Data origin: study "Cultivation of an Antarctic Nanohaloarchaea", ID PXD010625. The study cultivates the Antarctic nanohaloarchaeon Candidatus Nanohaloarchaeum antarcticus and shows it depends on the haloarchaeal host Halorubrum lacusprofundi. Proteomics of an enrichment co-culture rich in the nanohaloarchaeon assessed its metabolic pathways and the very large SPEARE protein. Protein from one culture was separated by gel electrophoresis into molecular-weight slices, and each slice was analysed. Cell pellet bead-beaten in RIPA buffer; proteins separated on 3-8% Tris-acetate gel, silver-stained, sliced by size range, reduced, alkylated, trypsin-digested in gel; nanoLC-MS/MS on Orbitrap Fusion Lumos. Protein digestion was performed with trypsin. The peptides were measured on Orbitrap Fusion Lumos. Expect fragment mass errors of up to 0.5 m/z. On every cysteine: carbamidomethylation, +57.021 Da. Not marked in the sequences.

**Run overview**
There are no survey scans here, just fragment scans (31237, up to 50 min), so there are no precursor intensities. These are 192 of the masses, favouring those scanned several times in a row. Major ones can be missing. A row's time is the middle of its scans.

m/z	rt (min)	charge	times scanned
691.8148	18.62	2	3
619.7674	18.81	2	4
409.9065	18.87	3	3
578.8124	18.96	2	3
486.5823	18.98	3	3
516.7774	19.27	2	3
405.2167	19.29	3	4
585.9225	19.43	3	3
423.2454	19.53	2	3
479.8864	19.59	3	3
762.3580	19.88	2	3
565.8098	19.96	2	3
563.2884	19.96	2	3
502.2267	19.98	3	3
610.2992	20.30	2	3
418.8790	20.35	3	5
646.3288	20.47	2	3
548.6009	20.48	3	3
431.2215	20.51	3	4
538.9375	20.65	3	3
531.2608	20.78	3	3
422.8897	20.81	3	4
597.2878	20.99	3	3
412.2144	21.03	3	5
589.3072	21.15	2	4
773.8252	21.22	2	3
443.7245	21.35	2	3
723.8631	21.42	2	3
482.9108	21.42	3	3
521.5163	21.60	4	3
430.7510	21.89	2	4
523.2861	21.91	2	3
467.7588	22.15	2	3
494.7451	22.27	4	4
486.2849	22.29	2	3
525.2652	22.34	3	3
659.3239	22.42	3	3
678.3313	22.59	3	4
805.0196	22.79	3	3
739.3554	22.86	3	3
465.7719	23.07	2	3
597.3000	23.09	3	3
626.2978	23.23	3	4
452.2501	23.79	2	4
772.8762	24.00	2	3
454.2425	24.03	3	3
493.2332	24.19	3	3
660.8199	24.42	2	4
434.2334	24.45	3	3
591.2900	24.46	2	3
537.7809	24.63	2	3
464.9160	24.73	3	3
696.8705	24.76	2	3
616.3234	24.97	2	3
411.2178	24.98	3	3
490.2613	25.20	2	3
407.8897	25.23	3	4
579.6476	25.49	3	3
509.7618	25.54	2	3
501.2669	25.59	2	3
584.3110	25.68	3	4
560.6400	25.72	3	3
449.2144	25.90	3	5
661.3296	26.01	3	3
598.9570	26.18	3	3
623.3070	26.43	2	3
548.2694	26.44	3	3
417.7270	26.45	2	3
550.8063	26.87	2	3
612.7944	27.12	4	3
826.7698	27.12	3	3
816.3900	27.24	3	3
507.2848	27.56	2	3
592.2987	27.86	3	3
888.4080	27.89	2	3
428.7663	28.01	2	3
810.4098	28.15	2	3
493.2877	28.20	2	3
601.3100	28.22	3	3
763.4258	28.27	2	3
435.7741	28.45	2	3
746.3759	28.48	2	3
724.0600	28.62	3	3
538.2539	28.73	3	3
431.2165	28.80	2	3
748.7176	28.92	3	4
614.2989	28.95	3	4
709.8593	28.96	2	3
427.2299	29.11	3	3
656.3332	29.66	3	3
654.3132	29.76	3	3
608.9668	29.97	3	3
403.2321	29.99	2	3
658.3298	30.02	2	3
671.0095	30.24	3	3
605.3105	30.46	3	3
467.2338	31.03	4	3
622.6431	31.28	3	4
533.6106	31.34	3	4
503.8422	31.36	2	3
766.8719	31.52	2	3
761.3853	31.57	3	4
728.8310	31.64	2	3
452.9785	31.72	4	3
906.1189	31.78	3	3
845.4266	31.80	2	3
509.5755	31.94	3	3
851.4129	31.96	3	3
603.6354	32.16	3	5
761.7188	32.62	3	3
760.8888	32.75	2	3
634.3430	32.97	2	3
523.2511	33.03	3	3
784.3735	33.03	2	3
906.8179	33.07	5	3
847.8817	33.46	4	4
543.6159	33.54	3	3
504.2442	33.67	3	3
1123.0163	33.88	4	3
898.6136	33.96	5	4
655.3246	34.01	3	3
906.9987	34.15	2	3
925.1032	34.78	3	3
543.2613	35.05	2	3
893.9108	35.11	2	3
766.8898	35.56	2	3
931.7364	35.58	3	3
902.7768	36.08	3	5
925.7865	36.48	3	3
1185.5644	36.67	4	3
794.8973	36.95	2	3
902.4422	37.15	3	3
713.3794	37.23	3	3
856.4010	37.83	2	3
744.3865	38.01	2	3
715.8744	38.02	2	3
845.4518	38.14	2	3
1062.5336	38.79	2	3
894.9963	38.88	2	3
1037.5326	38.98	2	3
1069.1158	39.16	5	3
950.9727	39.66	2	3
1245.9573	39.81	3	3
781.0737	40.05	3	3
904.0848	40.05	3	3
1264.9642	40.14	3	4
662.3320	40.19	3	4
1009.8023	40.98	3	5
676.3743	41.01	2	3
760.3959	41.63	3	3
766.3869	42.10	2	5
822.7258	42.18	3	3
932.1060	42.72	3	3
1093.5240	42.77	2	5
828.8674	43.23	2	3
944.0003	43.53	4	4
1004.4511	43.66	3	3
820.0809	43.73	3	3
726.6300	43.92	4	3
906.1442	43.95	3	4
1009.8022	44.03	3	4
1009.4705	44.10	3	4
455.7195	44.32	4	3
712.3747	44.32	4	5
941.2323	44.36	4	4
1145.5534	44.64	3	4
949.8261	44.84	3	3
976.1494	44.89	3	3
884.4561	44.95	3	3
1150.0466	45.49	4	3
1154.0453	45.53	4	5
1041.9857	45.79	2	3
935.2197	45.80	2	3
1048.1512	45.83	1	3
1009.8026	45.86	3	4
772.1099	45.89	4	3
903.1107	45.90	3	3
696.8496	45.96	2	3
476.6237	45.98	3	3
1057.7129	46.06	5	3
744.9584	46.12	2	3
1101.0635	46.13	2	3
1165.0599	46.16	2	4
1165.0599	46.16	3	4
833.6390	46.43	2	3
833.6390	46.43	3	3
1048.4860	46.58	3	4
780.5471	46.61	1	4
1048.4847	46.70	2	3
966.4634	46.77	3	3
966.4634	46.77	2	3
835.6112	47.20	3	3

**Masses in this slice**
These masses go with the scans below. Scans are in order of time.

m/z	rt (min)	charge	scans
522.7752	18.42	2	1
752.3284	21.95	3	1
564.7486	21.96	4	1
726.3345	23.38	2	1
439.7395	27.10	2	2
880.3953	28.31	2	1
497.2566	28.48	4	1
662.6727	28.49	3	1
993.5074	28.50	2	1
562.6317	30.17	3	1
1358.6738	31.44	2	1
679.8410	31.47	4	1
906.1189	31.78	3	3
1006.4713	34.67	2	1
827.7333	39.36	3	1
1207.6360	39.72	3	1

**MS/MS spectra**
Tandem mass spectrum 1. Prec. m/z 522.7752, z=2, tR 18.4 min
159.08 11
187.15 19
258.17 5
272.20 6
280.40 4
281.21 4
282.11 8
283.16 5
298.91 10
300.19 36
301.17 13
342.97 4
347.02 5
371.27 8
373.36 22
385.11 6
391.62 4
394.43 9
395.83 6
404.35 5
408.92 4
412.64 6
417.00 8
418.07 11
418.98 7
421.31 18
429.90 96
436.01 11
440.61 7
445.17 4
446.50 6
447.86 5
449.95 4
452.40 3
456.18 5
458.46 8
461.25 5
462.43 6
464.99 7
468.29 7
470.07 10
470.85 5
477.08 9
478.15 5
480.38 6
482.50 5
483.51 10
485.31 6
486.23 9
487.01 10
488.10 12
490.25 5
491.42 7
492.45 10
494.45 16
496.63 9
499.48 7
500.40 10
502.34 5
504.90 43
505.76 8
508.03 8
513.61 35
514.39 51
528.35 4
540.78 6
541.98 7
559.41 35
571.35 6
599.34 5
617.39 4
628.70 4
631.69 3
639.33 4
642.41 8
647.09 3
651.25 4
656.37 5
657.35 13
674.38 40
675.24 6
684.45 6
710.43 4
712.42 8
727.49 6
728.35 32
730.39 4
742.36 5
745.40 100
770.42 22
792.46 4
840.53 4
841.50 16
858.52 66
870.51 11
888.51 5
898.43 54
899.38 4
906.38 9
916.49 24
Rank 1: GELADRQQK
Reliability: 99%
Competing matches: none
Marked peaks: y4 (559.41); y5 (674.38); y6 (745.40); y6^2 (373.36); y7 (858.52); y7^2 (429.90); y8^2 (494.45); b2 (187.15); b3 (300.19); b4 (371.27); b5 (486.23); b6 (642.41); b7 (770.42); b8 (898.43); y2-NH3 (258.17); y5-H2O (656.37); y5-NH3 (657.35); y6-H2O (727.49); y6-NH3 (728.35); y7-H2O (840.53); y7-NH3 (841.50); b3-H2O (282.11); b5-H2O (468.29); a2 (159.08); a3 (272.20); a8 (870.51); precursor-H2O^2 (513.61); y5 M+1 (675.24); b8 M+1 (899.38)

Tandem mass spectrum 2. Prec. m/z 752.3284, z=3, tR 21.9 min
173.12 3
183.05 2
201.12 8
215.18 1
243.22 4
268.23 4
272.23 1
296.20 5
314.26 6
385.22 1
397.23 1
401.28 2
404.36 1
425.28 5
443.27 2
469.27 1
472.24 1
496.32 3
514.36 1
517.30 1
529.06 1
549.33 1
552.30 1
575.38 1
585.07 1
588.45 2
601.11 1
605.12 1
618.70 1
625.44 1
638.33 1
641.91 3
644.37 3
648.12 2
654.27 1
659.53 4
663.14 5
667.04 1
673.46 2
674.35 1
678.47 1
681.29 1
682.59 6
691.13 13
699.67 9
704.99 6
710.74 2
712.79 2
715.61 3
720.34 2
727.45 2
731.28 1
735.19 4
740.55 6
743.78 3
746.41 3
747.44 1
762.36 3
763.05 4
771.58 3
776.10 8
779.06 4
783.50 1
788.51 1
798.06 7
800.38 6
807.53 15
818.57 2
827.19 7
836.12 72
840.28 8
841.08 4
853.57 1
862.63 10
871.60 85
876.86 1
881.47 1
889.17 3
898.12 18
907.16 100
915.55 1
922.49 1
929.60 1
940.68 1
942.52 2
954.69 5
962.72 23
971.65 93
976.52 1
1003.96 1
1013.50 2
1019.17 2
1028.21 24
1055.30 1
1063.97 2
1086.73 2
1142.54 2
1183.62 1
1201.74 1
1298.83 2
Rank 1: EAIEAAGGSGGFHRDRHEDDE
Reliability: 99%
Competing matches: none
Marked peaks: y5 (644.37); y6 (800.38); y13^2 (779.06); y14^2 (807.53); y15^2 (836.12); y16^2 (871.60); y17^2 (907.16); y18^2 (971.65); y19^2 (1028.21); b2 (201.12); b3 (314.26); b4 (443.27); b8 (699.67); y16-H2O^2 (862.63); y17-H2O^2 (898.12); y18-H2O^2 (962.72); b2-H2O (183.05); b3-H2O (296.20); b4-H2O (425.28); b5-H2O (496.32); a2 (173.12)

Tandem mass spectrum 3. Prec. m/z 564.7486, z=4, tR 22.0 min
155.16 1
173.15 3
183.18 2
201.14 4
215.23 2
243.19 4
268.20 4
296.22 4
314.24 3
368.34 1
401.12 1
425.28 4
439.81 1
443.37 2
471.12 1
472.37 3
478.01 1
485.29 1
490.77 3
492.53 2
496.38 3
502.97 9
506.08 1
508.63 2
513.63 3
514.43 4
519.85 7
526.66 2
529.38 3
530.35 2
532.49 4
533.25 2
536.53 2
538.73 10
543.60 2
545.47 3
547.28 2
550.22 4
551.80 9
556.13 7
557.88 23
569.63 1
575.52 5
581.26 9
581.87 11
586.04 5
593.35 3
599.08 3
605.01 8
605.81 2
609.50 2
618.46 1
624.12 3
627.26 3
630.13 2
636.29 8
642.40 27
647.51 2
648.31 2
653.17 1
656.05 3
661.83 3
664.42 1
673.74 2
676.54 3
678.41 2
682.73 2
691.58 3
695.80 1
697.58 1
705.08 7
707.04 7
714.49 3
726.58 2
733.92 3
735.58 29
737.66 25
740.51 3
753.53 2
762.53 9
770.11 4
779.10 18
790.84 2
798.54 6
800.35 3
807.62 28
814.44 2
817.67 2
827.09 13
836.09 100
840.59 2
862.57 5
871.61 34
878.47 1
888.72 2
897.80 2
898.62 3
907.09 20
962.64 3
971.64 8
Rank 1: EAIEAAGGSGGFHRDRHEDDE with an M+1 precursor
Reliability: 99%
Competing matches: none
Marked peaks: y6 (800.35); y10^2 (678.41); y12^2 (735.58); y13^2 (779.10); y14^2 (807.62); y14^3 (538.73); y15^2 (836.09); y15^3 (557.88); y16^2 (871.61); y16^3 (581.26); y17^2 (907.09); y18^2 (971.64); b2 (201.14); b3 (314.24); b7 (642.40); y15-H2O^2 (827.09); a2 (173.15)

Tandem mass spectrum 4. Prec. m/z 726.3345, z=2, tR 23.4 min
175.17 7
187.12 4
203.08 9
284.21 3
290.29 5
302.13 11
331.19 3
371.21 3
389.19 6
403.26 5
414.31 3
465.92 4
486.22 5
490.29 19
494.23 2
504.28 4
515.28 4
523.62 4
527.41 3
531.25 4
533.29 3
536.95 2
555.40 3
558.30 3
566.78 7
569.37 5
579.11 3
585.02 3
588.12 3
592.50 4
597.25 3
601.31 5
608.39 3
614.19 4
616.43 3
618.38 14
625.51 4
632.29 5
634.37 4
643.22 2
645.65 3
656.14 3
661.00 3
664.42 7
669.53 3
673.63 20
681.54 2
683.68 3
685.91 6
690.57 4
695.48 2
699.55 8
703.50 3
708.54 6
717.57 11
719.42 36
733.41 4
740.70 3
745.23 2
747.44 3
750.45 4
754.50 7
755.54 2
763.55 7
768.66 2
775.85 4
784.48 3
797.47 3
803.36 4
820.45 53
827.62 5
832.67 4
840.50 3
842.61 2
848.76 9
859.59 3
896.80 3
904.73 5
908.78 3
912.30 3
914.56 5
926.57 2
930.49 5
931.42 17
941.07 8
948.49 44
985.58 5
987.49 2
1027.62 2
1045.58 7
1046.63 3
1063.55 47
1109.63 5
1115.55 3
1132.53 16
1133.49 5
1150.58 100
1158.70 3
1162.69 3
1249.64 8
Rank 1: SDVSDQTTQSLDR
Reliability: 99%
Competing matches: none
Marked peaks: y2 (290.29); y3 (403.26); y4 (490.29); y5 (618.38); y6 (719.42); y7 (820.45); y8 (948.49); y9 (1063.55); y10 (1150.58); y11 (1249.64); b2 (203.08); b3 (302.13); b4 (389.19); b5 (504.28); b6 (632.29); b7 (733.41); b11 (1162.69); y5-NH3 (601.31); y8-H2O (930.49); y8-NH3 (931.42); y9-H2O (1045.58); y10-H2O (1132.53); b3-H2O (284.21); b4-H2O (371.21); b5-H2O (486.22); b6-H2O (614.19); precursor-H2O^2 (717.57); y9-H2O M+1 (1046.63)

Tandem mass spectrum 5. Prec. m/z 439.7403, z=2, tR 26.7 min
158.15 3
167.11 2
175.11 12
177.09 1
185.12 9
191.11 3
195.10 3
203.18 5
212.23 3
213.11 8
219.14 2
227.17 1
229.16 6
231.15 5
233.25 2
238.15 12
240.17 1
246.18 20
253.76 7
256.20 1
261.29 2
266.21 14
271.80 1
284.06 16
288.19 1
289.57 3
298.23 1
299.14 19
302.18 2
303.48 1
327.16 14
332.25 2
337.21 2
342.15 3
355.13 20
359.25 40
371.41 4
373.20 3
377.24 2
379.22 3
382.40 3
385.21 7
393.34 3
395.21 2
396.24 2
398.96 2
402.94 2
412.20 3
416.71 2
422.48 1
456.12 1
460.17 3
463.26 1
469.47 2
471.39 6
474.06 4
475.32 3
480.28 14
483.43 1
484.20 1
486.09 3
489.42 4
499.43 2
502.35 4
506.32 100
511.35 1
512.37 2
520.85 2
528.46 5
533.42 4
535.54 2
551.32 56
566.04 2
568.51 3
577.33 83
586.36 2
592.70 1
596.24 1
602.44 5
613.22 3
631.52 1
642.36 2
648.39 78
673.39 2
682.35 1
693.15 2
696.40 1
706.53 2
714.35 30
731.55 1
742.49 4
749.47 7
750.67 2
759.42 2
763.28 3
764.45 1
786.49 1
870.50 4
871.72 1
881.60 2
Rank 1: ETAAFIAR
Reliability: 99%
Competing matches: none
Marked peaks: y1 (175.11); y2 (246.18); y3 (359.25); y4 (506.32); y5 (577.33); y6 (648.39); y7 (749.47); b2 (231.15); b3 (302.18); b4 (373.20); y1-NH3 (158.15); y2-NH3 (229.16); b2-H2O (213.11); b3-H2O (284.06); b4-H2O (355.13); a2 (203.18)

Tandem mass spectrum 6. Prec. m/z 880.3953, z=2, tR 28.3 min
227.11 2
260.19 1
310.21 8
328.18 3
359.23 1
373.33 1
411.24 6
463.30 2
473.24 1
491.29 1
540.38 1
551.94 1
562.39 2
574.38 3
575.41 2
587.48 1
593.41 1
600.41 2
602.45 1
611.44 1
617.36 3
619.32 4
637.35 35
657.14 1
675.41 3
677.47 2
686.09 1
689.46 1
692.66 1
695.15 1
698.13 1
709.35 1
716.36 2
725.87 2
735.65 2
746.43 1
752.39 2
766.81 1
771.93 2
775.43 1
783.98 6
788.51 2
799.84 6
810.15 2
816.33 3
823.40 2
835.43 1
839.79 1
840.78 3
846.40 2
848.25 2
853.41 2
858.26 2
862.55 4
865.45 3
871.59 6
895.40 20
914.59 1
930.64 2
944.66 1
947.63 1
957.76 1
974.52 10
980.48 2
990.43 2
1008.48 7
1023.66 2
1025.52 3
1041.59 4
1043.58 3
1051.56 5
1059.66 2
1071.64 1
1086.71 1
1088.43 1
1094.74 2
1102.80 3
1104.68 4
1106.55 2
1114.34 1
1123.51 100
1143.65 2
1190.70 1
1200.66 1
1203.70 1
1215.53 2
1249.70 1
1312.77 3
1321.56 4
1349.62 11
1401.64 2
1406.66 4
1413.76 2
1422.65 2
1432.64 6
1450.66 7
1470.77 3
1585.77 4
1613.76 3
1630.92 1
Rank 1: MAREEYDLDPETYK
Reliability: 99%
Competing matches: none
Marked peaks: y2 (310.21); y3 (411.24); y5 (637.35); y7 (865.45); y9 (1143.65); b5 (617.36); b7 (895.40); b8 (1008.48); b9 (1123.51); b11 (1349.62); b12 (1450.66); b13 (1613.76); y5-H2O (619.32); b12-H2O (1432.64); a11 (1321.56); a12 (1422.65); a13 (1585.77); precursor-H2O^2 (871.59)

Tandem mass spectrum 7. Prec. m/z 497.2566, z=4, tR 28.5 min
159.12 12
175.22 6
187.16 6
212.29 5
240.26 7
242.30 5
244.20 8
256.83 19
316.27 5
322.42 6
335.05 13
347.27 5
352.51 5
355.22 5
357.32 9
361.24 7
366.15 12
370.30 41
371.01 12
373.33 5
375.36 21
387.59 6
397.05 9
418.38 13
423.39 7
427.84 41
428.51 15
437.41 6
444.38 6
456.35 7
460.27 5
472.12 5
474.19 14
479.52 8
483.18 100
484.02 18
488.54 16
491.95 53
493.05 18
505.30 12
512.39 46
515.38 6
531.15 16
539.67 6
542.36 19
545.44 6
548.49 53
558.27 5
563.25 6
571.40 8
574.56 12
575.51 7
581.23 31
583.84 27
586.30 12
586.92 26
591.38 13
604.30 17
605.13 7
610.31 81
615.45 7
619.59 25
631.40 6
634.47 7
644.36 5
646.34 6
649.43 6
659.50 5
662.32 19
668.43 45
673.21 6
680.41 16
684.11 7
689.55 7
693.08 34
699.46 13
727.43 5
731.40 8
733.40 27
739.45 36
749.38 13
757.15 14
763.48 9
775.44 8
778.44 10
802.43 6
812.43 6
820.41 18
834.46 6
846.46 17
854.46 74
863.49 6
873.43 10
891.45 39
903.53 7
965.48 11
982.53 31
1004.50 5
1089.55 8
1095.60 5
Rank 1: GTADEKFAALQDAGVHTVR
Reliability: 99%
Competing matches: none
Marked peaks: y1 (175.22); y4 (512.39); y4^2 (256.83); y6 (668.43); y7 (739.45); y7^2 (370.30); y8 (854.46); y8^2 (427.84); y9 (982.53); y9^2 (491.95); y10 (1095.60); y10^2 (548.49); y11^2 (583.84); y12^2 (619.59); y13^2 (693.08); y14^2 (757.15); y14^3 (505.30); y17^3 (610.31); b2 (159.12); b5 (474.19); b7 (749.38); b8 (820.41); b9 (891.45); b10 (1004.50); y3-H2O (357.32); b7-H2O (731.40); b8-H2O (802.43); b9-H2O (873.43); y10^3 or b7-H2O^2 (366.15); y3 or b7^2 (375.36); y18^2 or y9-NH3 (965.48)

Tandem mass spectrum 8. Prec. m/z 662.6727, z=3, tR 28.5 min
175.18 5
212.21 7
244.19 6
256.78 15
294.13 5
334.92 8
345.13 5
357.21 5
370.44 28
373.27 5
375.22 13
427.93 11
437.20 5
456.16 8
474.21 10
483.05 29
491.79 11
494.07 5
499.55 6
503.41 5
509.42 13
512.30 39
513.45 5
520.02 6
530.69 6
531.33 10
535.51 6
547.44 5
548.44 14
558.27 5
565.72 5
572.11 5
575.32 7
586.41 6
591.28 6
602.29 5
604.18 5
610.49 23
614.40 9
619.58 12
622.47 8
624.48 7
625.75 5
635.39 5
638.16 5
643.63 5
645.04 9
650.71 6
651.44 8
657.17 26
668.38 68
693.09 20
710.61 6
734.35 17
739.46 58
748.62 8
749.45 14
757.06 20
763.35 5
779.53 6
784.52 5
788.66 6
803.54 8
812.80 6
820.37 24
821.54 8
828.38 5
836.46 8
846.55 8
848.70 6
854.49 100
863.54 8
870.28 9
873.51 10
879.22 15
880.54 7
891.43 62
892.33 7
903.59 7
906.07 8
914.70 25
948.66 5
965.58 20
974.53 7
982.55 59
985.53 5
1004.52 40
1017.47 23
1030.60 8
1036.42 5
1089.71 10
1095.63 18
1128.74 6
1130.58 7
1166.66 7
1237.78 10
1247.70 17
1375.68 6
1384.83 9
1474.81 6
Same neutral mass as scan 7, in a different charge state and at about the same time. The peaks in common include scan 7's y8^2, y9, y9^2, y10, y10^2, y12^2, y13^2 and y14^2.
Rank 1: GTADEKFAALQDAGVHTVR
Reliability: 99%
Competing matches: none
Marked peaks: y1 (175.18); y3 (375.22); y4 (512.30); y4^2 (256.78); y6 (668.38); y7 (739.46); y7^2 (370.44); y8 (854.49); y8^2 (427.93); y9 (982.55); y9^2 (491.79); y10 (1095.63); y10^2 (548.44); y11 (1166.66); y12 (1237.78); y12^2 (619.58); y13 (1384.83); y13^2 (693.09); y14^2 (757.06); y16^2 (879.22); y17^2 (914.70); b4 (345.13); b5 (474.21); b6 (602.29); b7 (749.45); b8 (820.37); b9 (891.43); b10 (1004.52); b12 (1247.70); b12^2 (624.48); b14 (1375.68); b15 (1474.81); y3-H2O (357.21); y8-H2O (836.46); b3-H2O (212.21); b5-H2O (456.16); y4 M+1 (513.45); b9 M+1 (892.33)

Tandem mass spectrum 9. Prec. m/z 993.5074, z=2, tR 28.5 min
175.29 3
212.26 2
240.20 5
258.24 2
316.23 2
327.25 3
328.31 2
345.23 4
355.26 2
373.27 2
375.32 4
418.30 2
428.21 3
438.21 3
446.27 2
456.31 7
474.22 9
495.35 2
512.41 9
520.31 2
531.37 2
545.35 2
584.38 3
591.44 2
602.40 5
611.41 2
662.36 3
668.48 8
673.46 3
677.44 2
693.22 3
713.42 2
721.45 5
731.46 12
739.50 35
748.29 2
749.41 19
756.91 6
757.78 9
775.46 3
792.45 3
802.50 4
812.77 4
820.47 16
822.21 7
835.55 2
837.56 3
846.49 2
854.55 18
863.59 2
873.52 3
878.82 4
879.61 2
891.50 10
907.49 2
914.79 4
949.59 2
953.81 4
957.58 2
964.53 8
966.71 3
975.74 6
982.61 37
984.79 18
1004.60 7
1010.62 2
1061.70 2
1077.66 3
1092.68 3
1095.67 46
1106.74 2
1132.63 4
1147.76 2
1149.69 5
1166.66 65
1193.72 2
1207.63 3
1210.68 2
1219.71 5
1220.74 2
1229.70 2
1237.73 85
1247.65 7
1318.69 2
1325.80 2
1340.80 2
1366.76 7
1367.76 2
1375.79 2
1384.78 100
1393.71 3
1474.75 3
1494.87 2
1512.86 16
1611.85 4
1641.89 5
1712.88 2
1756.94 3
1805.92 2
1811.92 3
Same neutral mass as scan 7, in a different charge state and at about the same time. The peaks in common include scan 7's b10, y1, y4, y6, y7, y8, y9 and y10.
Rank 1: GTADEKFAALQDAGVHTVR
Reliability: 99%
Competing matches: none
Marked peaks: y1 (175.29); y3 (375.32); y4 (512.41); y5 (611.41); y6 (668.48); y7 (739.50); y8 (854.55); y9 (982.61); y10 (1095.67); y11 (1166.66); y12 (1237.73); y13 (1384.78); y14 (1512.86); y15 (1641.89); y16 (1756.94); b4 (345.23); b5 (474.22); b6 (602.40); b7 (749.41); b8 (820.47); b9 (891.50); b10 (1004.60); b11 (1132.63); b12 (1247.65); b13 (1318.69); b14 (1375.79); b15 (1474.75); b16 (1611.85); b17 (1712.88); b18 (1811.92); y4-NH3 (495.35); y8-NH3 (837.56); y9-H2O (964.53); y10-H2O (1077.66); y11-NH3 (1149.69); y13-H2O (1366.76); y14-H2O (1494.87); b3-H2O (212.26); b4-H2O (327.25); b5-H2O (456.31); b6-H2O (584.38); b7-H2O (731.46); b8-H2O (802.50); b9-H2O (873.52); b12-H2O (1229.70); a5 (446.27); a8 (792.45); a9 (863.59); precursor-H2O^2 (984.79)

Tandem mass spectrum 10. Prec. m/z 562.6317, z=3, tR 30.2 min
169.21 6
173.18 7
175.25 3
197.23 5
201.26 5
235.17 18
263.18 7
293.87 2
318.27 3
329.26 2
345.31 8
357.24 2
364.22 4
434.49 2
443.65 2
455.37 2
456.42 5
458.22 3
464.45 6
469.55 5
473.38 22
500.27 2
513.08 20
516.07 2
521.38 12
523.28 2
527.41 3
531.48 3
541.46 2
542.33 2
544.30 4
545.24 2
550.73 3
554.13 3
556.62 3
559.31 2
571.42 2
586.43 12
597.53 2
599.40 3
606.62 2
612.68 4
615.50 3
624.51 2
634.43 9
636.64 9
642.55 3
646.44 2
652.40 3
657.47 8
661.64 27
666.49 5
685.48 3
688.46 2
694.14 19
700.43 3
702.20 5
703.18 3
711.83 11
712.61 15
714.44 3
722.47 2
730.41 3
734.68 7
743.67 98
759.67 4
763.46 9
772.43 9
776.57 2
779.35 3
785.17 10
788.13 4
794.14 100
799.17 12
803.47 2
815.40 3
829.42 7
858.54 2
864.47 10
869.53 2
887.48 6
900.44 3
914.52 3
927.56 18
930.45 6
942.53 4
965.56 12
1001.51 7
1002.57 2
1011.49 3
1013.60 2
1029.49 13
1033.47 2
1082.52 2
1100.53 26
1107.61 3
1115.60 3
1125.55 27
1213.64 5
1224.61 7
Rank 1: VTVDRIDDDALQAVR
Reliability: 99%
Competing matches: none
Marked peaks: y1 (175.25); y3 (345.31); y4 (473.38); y5 (586.43); y6 (657.47); y7 (772.43); y8 (887.48); y10 (1115.60); y11^2 (636.64); y12^2 (694.14); y13^2 (743.67); y14^2 (794.14); b2 (201.26); b5 (571.42); b8 (914.52); b9 (1029.49); b10 (1100.53); b11 (1213.64); y14-H2O^2 (785.17); b9-H2O (1011.49)

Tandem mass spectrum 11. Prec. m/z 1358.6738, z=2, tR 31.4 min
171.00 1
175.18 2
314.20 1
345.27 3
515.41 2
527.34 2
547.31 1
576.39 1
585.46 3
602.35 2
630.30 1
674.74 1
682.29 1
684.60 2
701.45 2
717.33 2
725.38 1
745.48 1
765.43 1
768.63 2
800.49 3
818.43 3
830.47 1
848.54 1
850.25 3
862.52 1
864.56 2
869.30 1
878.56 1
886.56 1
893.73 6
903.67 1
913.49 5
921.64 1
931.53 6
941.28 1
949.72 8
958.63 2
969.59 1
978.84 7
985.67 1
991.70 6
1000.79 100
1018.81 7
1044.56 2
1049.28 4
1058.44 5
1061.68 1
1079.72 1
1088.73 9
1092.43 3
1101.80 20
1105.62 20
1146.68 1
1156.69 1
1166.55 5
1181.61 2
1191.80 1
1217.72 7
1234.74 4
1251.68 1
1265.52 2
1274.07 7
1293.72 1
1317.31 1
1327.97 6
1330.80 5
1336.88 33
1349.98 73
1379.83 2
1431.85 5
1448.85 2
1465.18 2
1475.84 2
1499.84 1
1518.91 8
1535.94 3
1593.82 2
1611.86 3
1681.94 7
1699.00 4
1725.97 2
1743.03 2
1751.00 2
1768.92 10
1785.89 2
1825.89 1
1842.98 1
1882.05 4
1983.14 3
Rank 1: AVSQESDTLSYSTIESPGYVGTIRR
Reliability: 99%
Competing matches: none
Marked peaks: y9 (1018.81); y10 (1105.62); y11 (1234.74); y13 (1448.85); y14 (1535.94); y15^2 (850.25); y16^2 (893.73); y18^2 (1000.79); y19^2 (1058.44); y20^2 (1101.80); y21^2 (1166.55); y23^2 (1274.07); b8 (818.43); b9 (931.53); b15 (1611.86); y10-NH3 (1088.73); y11-NH3 (1217.72); y12-NH3 (1330.80); y13-NH3 (1431.85); y14-NH3 (1518.91); y16-NH3 (1768.92); y17-NH3 (1882.05); y18-NH3 (1983.14); y18-H2O^2 (991.70); y19-H2O^2 (1049.28); b8-H2O (800.49); b9-H2O (913.49); precursor-H2O^2 (1349.98)

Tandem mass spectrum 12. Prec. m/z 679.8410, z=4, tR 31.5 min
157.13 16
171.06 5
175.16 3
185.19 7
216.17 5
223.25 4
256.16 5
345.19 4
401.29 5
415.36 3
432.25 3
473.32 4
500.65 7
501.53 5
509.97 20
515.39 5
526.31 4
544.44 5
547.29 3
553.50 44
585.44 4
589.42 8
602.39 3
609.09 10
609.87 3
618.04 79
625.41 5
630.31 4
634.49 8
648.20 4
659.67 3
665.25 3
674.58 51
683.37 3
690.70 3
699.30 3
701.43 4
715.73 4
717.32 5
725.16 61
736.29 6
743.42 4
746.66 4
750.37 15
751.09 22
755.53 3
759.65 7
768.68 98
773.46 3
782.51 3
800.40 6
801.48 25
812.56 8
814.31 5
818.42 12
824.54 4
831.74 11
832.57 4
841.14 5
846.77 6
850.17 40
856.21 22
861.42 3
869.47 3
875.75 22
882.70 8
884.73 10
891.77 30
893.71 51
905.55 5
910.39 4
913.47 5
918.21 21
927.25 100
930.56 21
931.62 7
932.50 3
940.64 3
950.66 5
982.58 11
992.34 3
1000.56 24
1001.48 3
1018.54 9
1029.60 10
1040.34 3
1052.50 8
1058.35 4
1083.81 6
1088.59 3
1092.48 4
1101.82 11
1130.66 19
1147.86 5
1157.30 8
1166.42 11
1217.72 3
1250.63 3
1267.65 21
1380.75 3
Same neutral mass as scan 11, in a different charge state and at about the same time. Shared peaks include scan 11's b8, y16^2, y20^2 and y21^2.
Rank 1: AVSQESDTLSYSTIESPGYVGTIRR
Reliability: 99%
Competing matches: none
Marked peaks: y1 (175.16); y6 (701.43); y10^2 (553.50); y11^2 (618.04); y12^2 (674.58); y13^2 (725.16); y14^2 (768.68); y16^2 (893.71); y20^2 (1101.82); y21^2 (1166.42); b2 (171.06); b5 (515.39); b7 (717.32); b8 (818.42); b18^2 (927.25); y1-H2O (157.13); y10-NH3 (1088.59); y16-H2O^2 (884.73); b7-H2O (699.30); b8-H2O (800.40); b8-NH3 (801.48); b9-H2O (913.47); b18-H2O^2 (918.21); y9^2 or b10^2 (509.97); y15^2 or b16^2 (850.17); y9 or b10 (1018.54)

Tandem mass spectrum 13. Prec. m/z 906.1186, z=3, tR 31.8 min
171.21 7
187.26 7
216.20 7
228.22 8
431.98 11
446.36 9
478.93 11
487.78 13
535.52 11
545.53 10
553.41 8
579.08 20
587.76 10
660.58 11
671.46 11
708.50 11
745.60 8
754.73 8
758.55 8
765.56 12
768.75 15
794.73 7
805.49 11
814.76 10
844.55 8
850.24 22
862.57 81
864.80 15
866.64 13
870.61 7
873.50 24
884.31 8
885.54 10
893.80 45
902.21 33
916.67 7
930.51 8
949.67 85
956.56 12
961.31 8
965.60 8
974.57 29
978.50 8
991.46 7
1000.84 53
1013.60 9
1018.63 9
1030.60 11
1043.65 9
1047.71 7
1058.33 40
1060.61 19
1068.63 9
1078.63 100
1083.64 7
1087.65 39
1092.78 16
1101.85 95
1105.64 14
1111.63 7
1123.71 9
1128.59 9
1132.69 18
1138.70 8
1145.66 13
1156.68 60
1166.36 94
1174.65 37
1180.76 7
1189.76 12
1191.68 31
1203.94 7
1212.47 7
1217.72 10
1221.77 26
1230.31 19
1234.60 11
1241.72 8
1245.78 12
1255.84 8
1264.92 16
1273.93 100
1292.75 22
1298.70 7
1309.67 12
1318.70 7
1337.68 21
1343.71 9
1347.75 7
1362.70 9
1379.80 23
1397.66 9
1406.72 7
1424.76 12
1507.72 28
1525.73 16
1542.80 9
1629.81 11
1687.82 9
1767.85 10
The same neutral mass as scan 12, in a different charge state and at about the same time. The peaks in common include scan 12's b2, y10^2, y14^2, y16^2, y20^2 and y21^2.
Rank 1: AVSQESDTLSYSTIESPGYVGTIRR
Reliability: 99%
Competing matches: none
Marked peaks: y4 (545.53); y9 (1018.63); y10 (1105.64); y10^2 (553.41); y11 (1234.60); y12 (1347.75); y14^2 (768.75); y16^2 (893.80); y17^2 (949.67); y18^2 (1000.84); y20^2 (1101.85); y21^2 (1166.36); y22^2 (1230.31); y23^2 (1273.93); b2 (171.21); y10-H2O (1087.65); y11-NH3 (1217.72); y18-H2O^2 (991.46); y20-H2O^2 (1092.78); y15^2 or b16^2 (850.24); y19^2 or b20^2 (1058.33)

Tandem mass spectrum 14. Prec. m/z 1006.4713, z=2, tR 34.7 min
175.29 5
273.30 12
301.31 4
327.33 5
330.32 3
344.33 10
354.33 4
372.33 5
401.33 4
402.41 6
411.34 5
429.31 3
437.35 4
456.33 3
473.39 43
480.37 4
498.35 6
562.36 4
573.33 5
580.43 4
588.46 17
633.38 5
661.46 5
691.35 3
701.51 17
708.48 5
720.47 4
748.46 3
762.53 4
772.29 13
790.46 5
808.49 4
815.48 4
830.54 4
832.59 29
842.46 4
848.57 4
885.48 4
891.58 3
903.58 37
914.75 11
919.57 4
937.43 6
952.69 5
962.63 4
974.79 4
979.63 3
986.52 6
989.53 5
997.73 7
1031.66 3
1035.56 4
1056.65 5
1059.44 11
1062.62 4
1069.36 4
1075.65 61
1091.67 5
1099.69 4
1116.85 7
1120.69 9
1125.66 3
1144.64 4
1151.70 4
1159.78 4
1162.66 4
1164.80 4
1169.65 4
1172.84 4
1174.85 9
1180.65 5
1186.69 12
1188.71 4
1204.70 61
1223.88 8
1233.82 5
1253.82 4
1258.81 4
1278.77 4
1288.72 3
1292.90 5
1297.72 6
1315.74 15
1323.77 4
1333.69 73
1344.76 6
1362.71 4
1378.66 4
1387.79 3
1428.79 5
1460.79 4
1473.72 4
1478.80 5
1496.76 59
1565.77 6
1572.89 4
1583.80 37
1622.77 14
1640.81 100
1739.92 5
Rank 1: ASGGVGSYEEATAMLDAGAVR
Reliability: 99%
Competing matches: none
Marked peaks: y1 (175.29); y4 (402.41); y5 (473.39); y6 (588.46); y7 (701.51); y8 (832.59); y9 (903.58); y11 (1075.65); y12 (1204.70); y13 (1333.69); y14 (1496.76); y15 (1583.80); y16 (1640.81); y17 (1739.92); b4 (273.30); b5 (372.33); b6 (429.31); b9 (808.49); b10 (937.43); b13 (1180.65); y3-H2O (327.33); y5-NH3 (456.33); y8-NH3 (815.48); y9-H2O (885.48); y10-H2O (986.52); y12-H2O (1186.69); y13-H2O (1315.74); y14-H2O (1478.80); y15-H2O (1565.77); y16-H2O (1622.77); b5-H2O (354.33); b6-H2O (411.34); b7-H2O (498.35); b8-H2O (661.46); b9-H2O (790.46); b10-H2O (919.57); b13-H2O (1162.66); a5 (344.33); a6 (401.33)

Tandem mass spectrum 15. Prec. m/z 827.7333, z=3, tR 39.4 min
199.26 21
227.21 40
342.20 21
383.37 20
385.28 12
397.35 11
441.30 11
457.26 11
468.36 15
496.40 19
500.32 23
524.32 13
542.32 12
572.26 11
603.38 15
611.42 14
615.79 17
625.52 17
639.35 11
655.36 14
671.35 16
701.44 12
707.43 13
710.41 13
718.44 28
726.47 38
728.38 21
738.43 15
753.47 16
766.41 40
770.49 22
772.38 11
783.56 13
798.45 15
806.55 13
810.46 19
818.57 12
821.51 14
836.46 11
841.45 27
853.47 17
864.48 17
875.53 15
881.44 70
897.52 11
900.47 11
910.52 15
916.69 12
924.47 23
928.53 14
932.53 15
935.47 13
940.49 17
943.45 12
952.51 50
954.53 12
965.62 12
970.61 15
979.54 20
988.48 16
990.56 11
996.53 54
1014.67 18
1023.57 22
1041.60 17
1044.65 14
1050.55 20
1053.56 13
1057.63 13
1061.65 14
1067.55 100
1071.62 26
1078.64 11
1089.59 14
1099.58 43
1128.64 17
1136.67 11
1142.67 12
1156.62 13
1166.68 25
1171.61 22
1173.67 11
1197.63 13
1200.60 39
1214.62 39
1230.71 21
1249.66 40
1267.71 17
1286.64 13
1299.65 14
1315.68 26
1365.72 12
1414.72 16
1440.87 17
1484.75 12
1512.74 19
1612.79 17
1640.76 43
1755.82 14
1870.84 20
Rank 1: ILLGVDDPEDVTFADYGRNFQP
Reliability: 99%
Competing matches: none
Marked peaks: y6 (718.44); y7 (881.44); y7^2 (441.30); y8 (996.53); y10 (1214.62); y11 (1315.68); y15 (1755.82); y16 (1870.84); y19^2 (1071.62); b2 (227.21); b4 (397.35); b5 (496.40); b6 (611.42); b7 (726.47); b9 (952.51); b11 (1166.68); b12 (1267.71); y6-NH3 (701.44); y7-NH3 (864.48); y10-NH3 (1197.63); y13-NH3 (1512.74); b12-H2O (1249.66); b12-H2O^2 (625.52); a2 (199.26); y9 or b10 (1067.55); y12 or b13 (1414.72)

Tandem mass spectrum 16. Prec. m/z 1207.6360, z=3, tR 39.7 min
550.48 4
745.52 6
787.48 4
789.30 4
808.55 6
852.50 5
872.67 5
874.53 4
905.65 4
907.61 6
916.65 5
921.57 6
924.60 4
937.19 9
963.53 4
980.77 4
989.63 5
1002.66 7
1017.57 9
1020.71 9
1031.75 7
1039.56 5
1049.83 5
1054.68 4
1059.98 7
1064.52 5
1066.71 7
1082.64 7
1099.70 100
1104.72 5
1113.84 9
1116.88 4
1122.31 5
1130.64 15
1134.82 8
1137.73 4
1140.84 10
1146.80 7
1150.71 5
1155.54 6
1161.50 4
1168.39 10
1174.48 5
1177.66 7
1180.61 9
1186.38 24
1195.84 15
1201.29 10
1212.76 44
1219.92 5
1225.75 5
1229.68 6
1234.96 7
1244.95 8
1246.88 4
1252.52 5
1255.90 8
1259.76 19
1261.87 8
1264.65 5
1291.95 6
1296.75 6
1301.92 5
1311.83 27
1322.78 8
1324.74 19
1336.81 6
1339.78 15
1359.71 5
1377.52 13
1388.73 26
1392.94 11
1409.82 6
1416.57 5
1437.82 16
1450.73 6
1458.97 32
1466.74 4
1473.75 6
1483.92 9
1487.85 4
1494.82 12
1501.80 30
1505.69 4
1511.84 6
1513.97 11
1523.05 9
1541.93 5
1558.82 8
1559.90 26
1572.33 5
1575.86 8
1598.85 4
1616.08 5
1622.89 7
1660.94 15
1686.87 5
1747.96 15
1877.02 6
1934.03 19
Rank 1: AIIERGM(ox)ETLEEIGKGESTTFVLPQELTSLVGR with an M+1 precursor
Reliability: 99%
Competing matches: none
Marked peaks: y7 (745.52); y9 (1002.66); y10 (1099.70); y11 (1212.76); y12 (1311.83); y13 (1458.97); y14 (1559.90); y15 (1660.94); y16 (1747.96); y17 (1877.02); y18 (1934.03); y21^2 (1116.88); b7 (787.48); b8 (916.65); b9 (1017.57); b10 (1130.64); b11 (1259.76); b12 (1388.73); b13 (1501.80); b14 (1558.82); b15 (1686.87); b16^2 (872.67); b17^2 (937.19); b18^2 (980.77); b27^2 (1494.82); y10-NH3 (1082.64); b22-H2O^2 (1195.84); precursor-H2O^3 (1201.29)

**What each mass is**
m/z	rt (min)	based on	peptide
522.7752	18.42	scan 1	GELADRQQK
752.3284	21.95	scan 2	EAIEAAGGSGGFHRDRHEDDE
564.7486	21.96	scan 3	EAIEAAGGSGGFHRDRHEDDE with an M+1 precursor
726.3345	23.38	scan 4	SDVSDQTTQSLDR
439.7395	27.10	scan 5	ETAAFIAR
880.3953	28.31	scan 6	MAREEYDLDPETYK
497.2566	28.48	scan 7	GTADEKFAALQDAGVHTVR
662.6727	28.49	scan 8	GTADEKFAALQDAGVHTVR
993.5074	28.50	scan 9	GTADEKFAALQDAGVHTVR
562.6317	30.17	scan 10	VTVDRIDDDALQAVR
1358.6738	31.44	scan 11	AVSQESDTLSYSTIESPGYVGTIRR
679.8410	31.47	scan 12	AVSQESDTLSYSTIESPGYVGTIRR
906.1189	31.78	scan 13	AVSQESDTLSYSTIESPGYVGTIRR
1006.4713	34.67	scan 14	ASGGVGSYEEATAMLDAGAVR
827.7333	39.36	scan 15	ILLGVDDPEDVTFADYGRNFQP
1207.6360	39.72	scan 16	AIIERGM(ox)ETLEEIGKGESTTFVLPQELTSLVGR with an M+1 precursor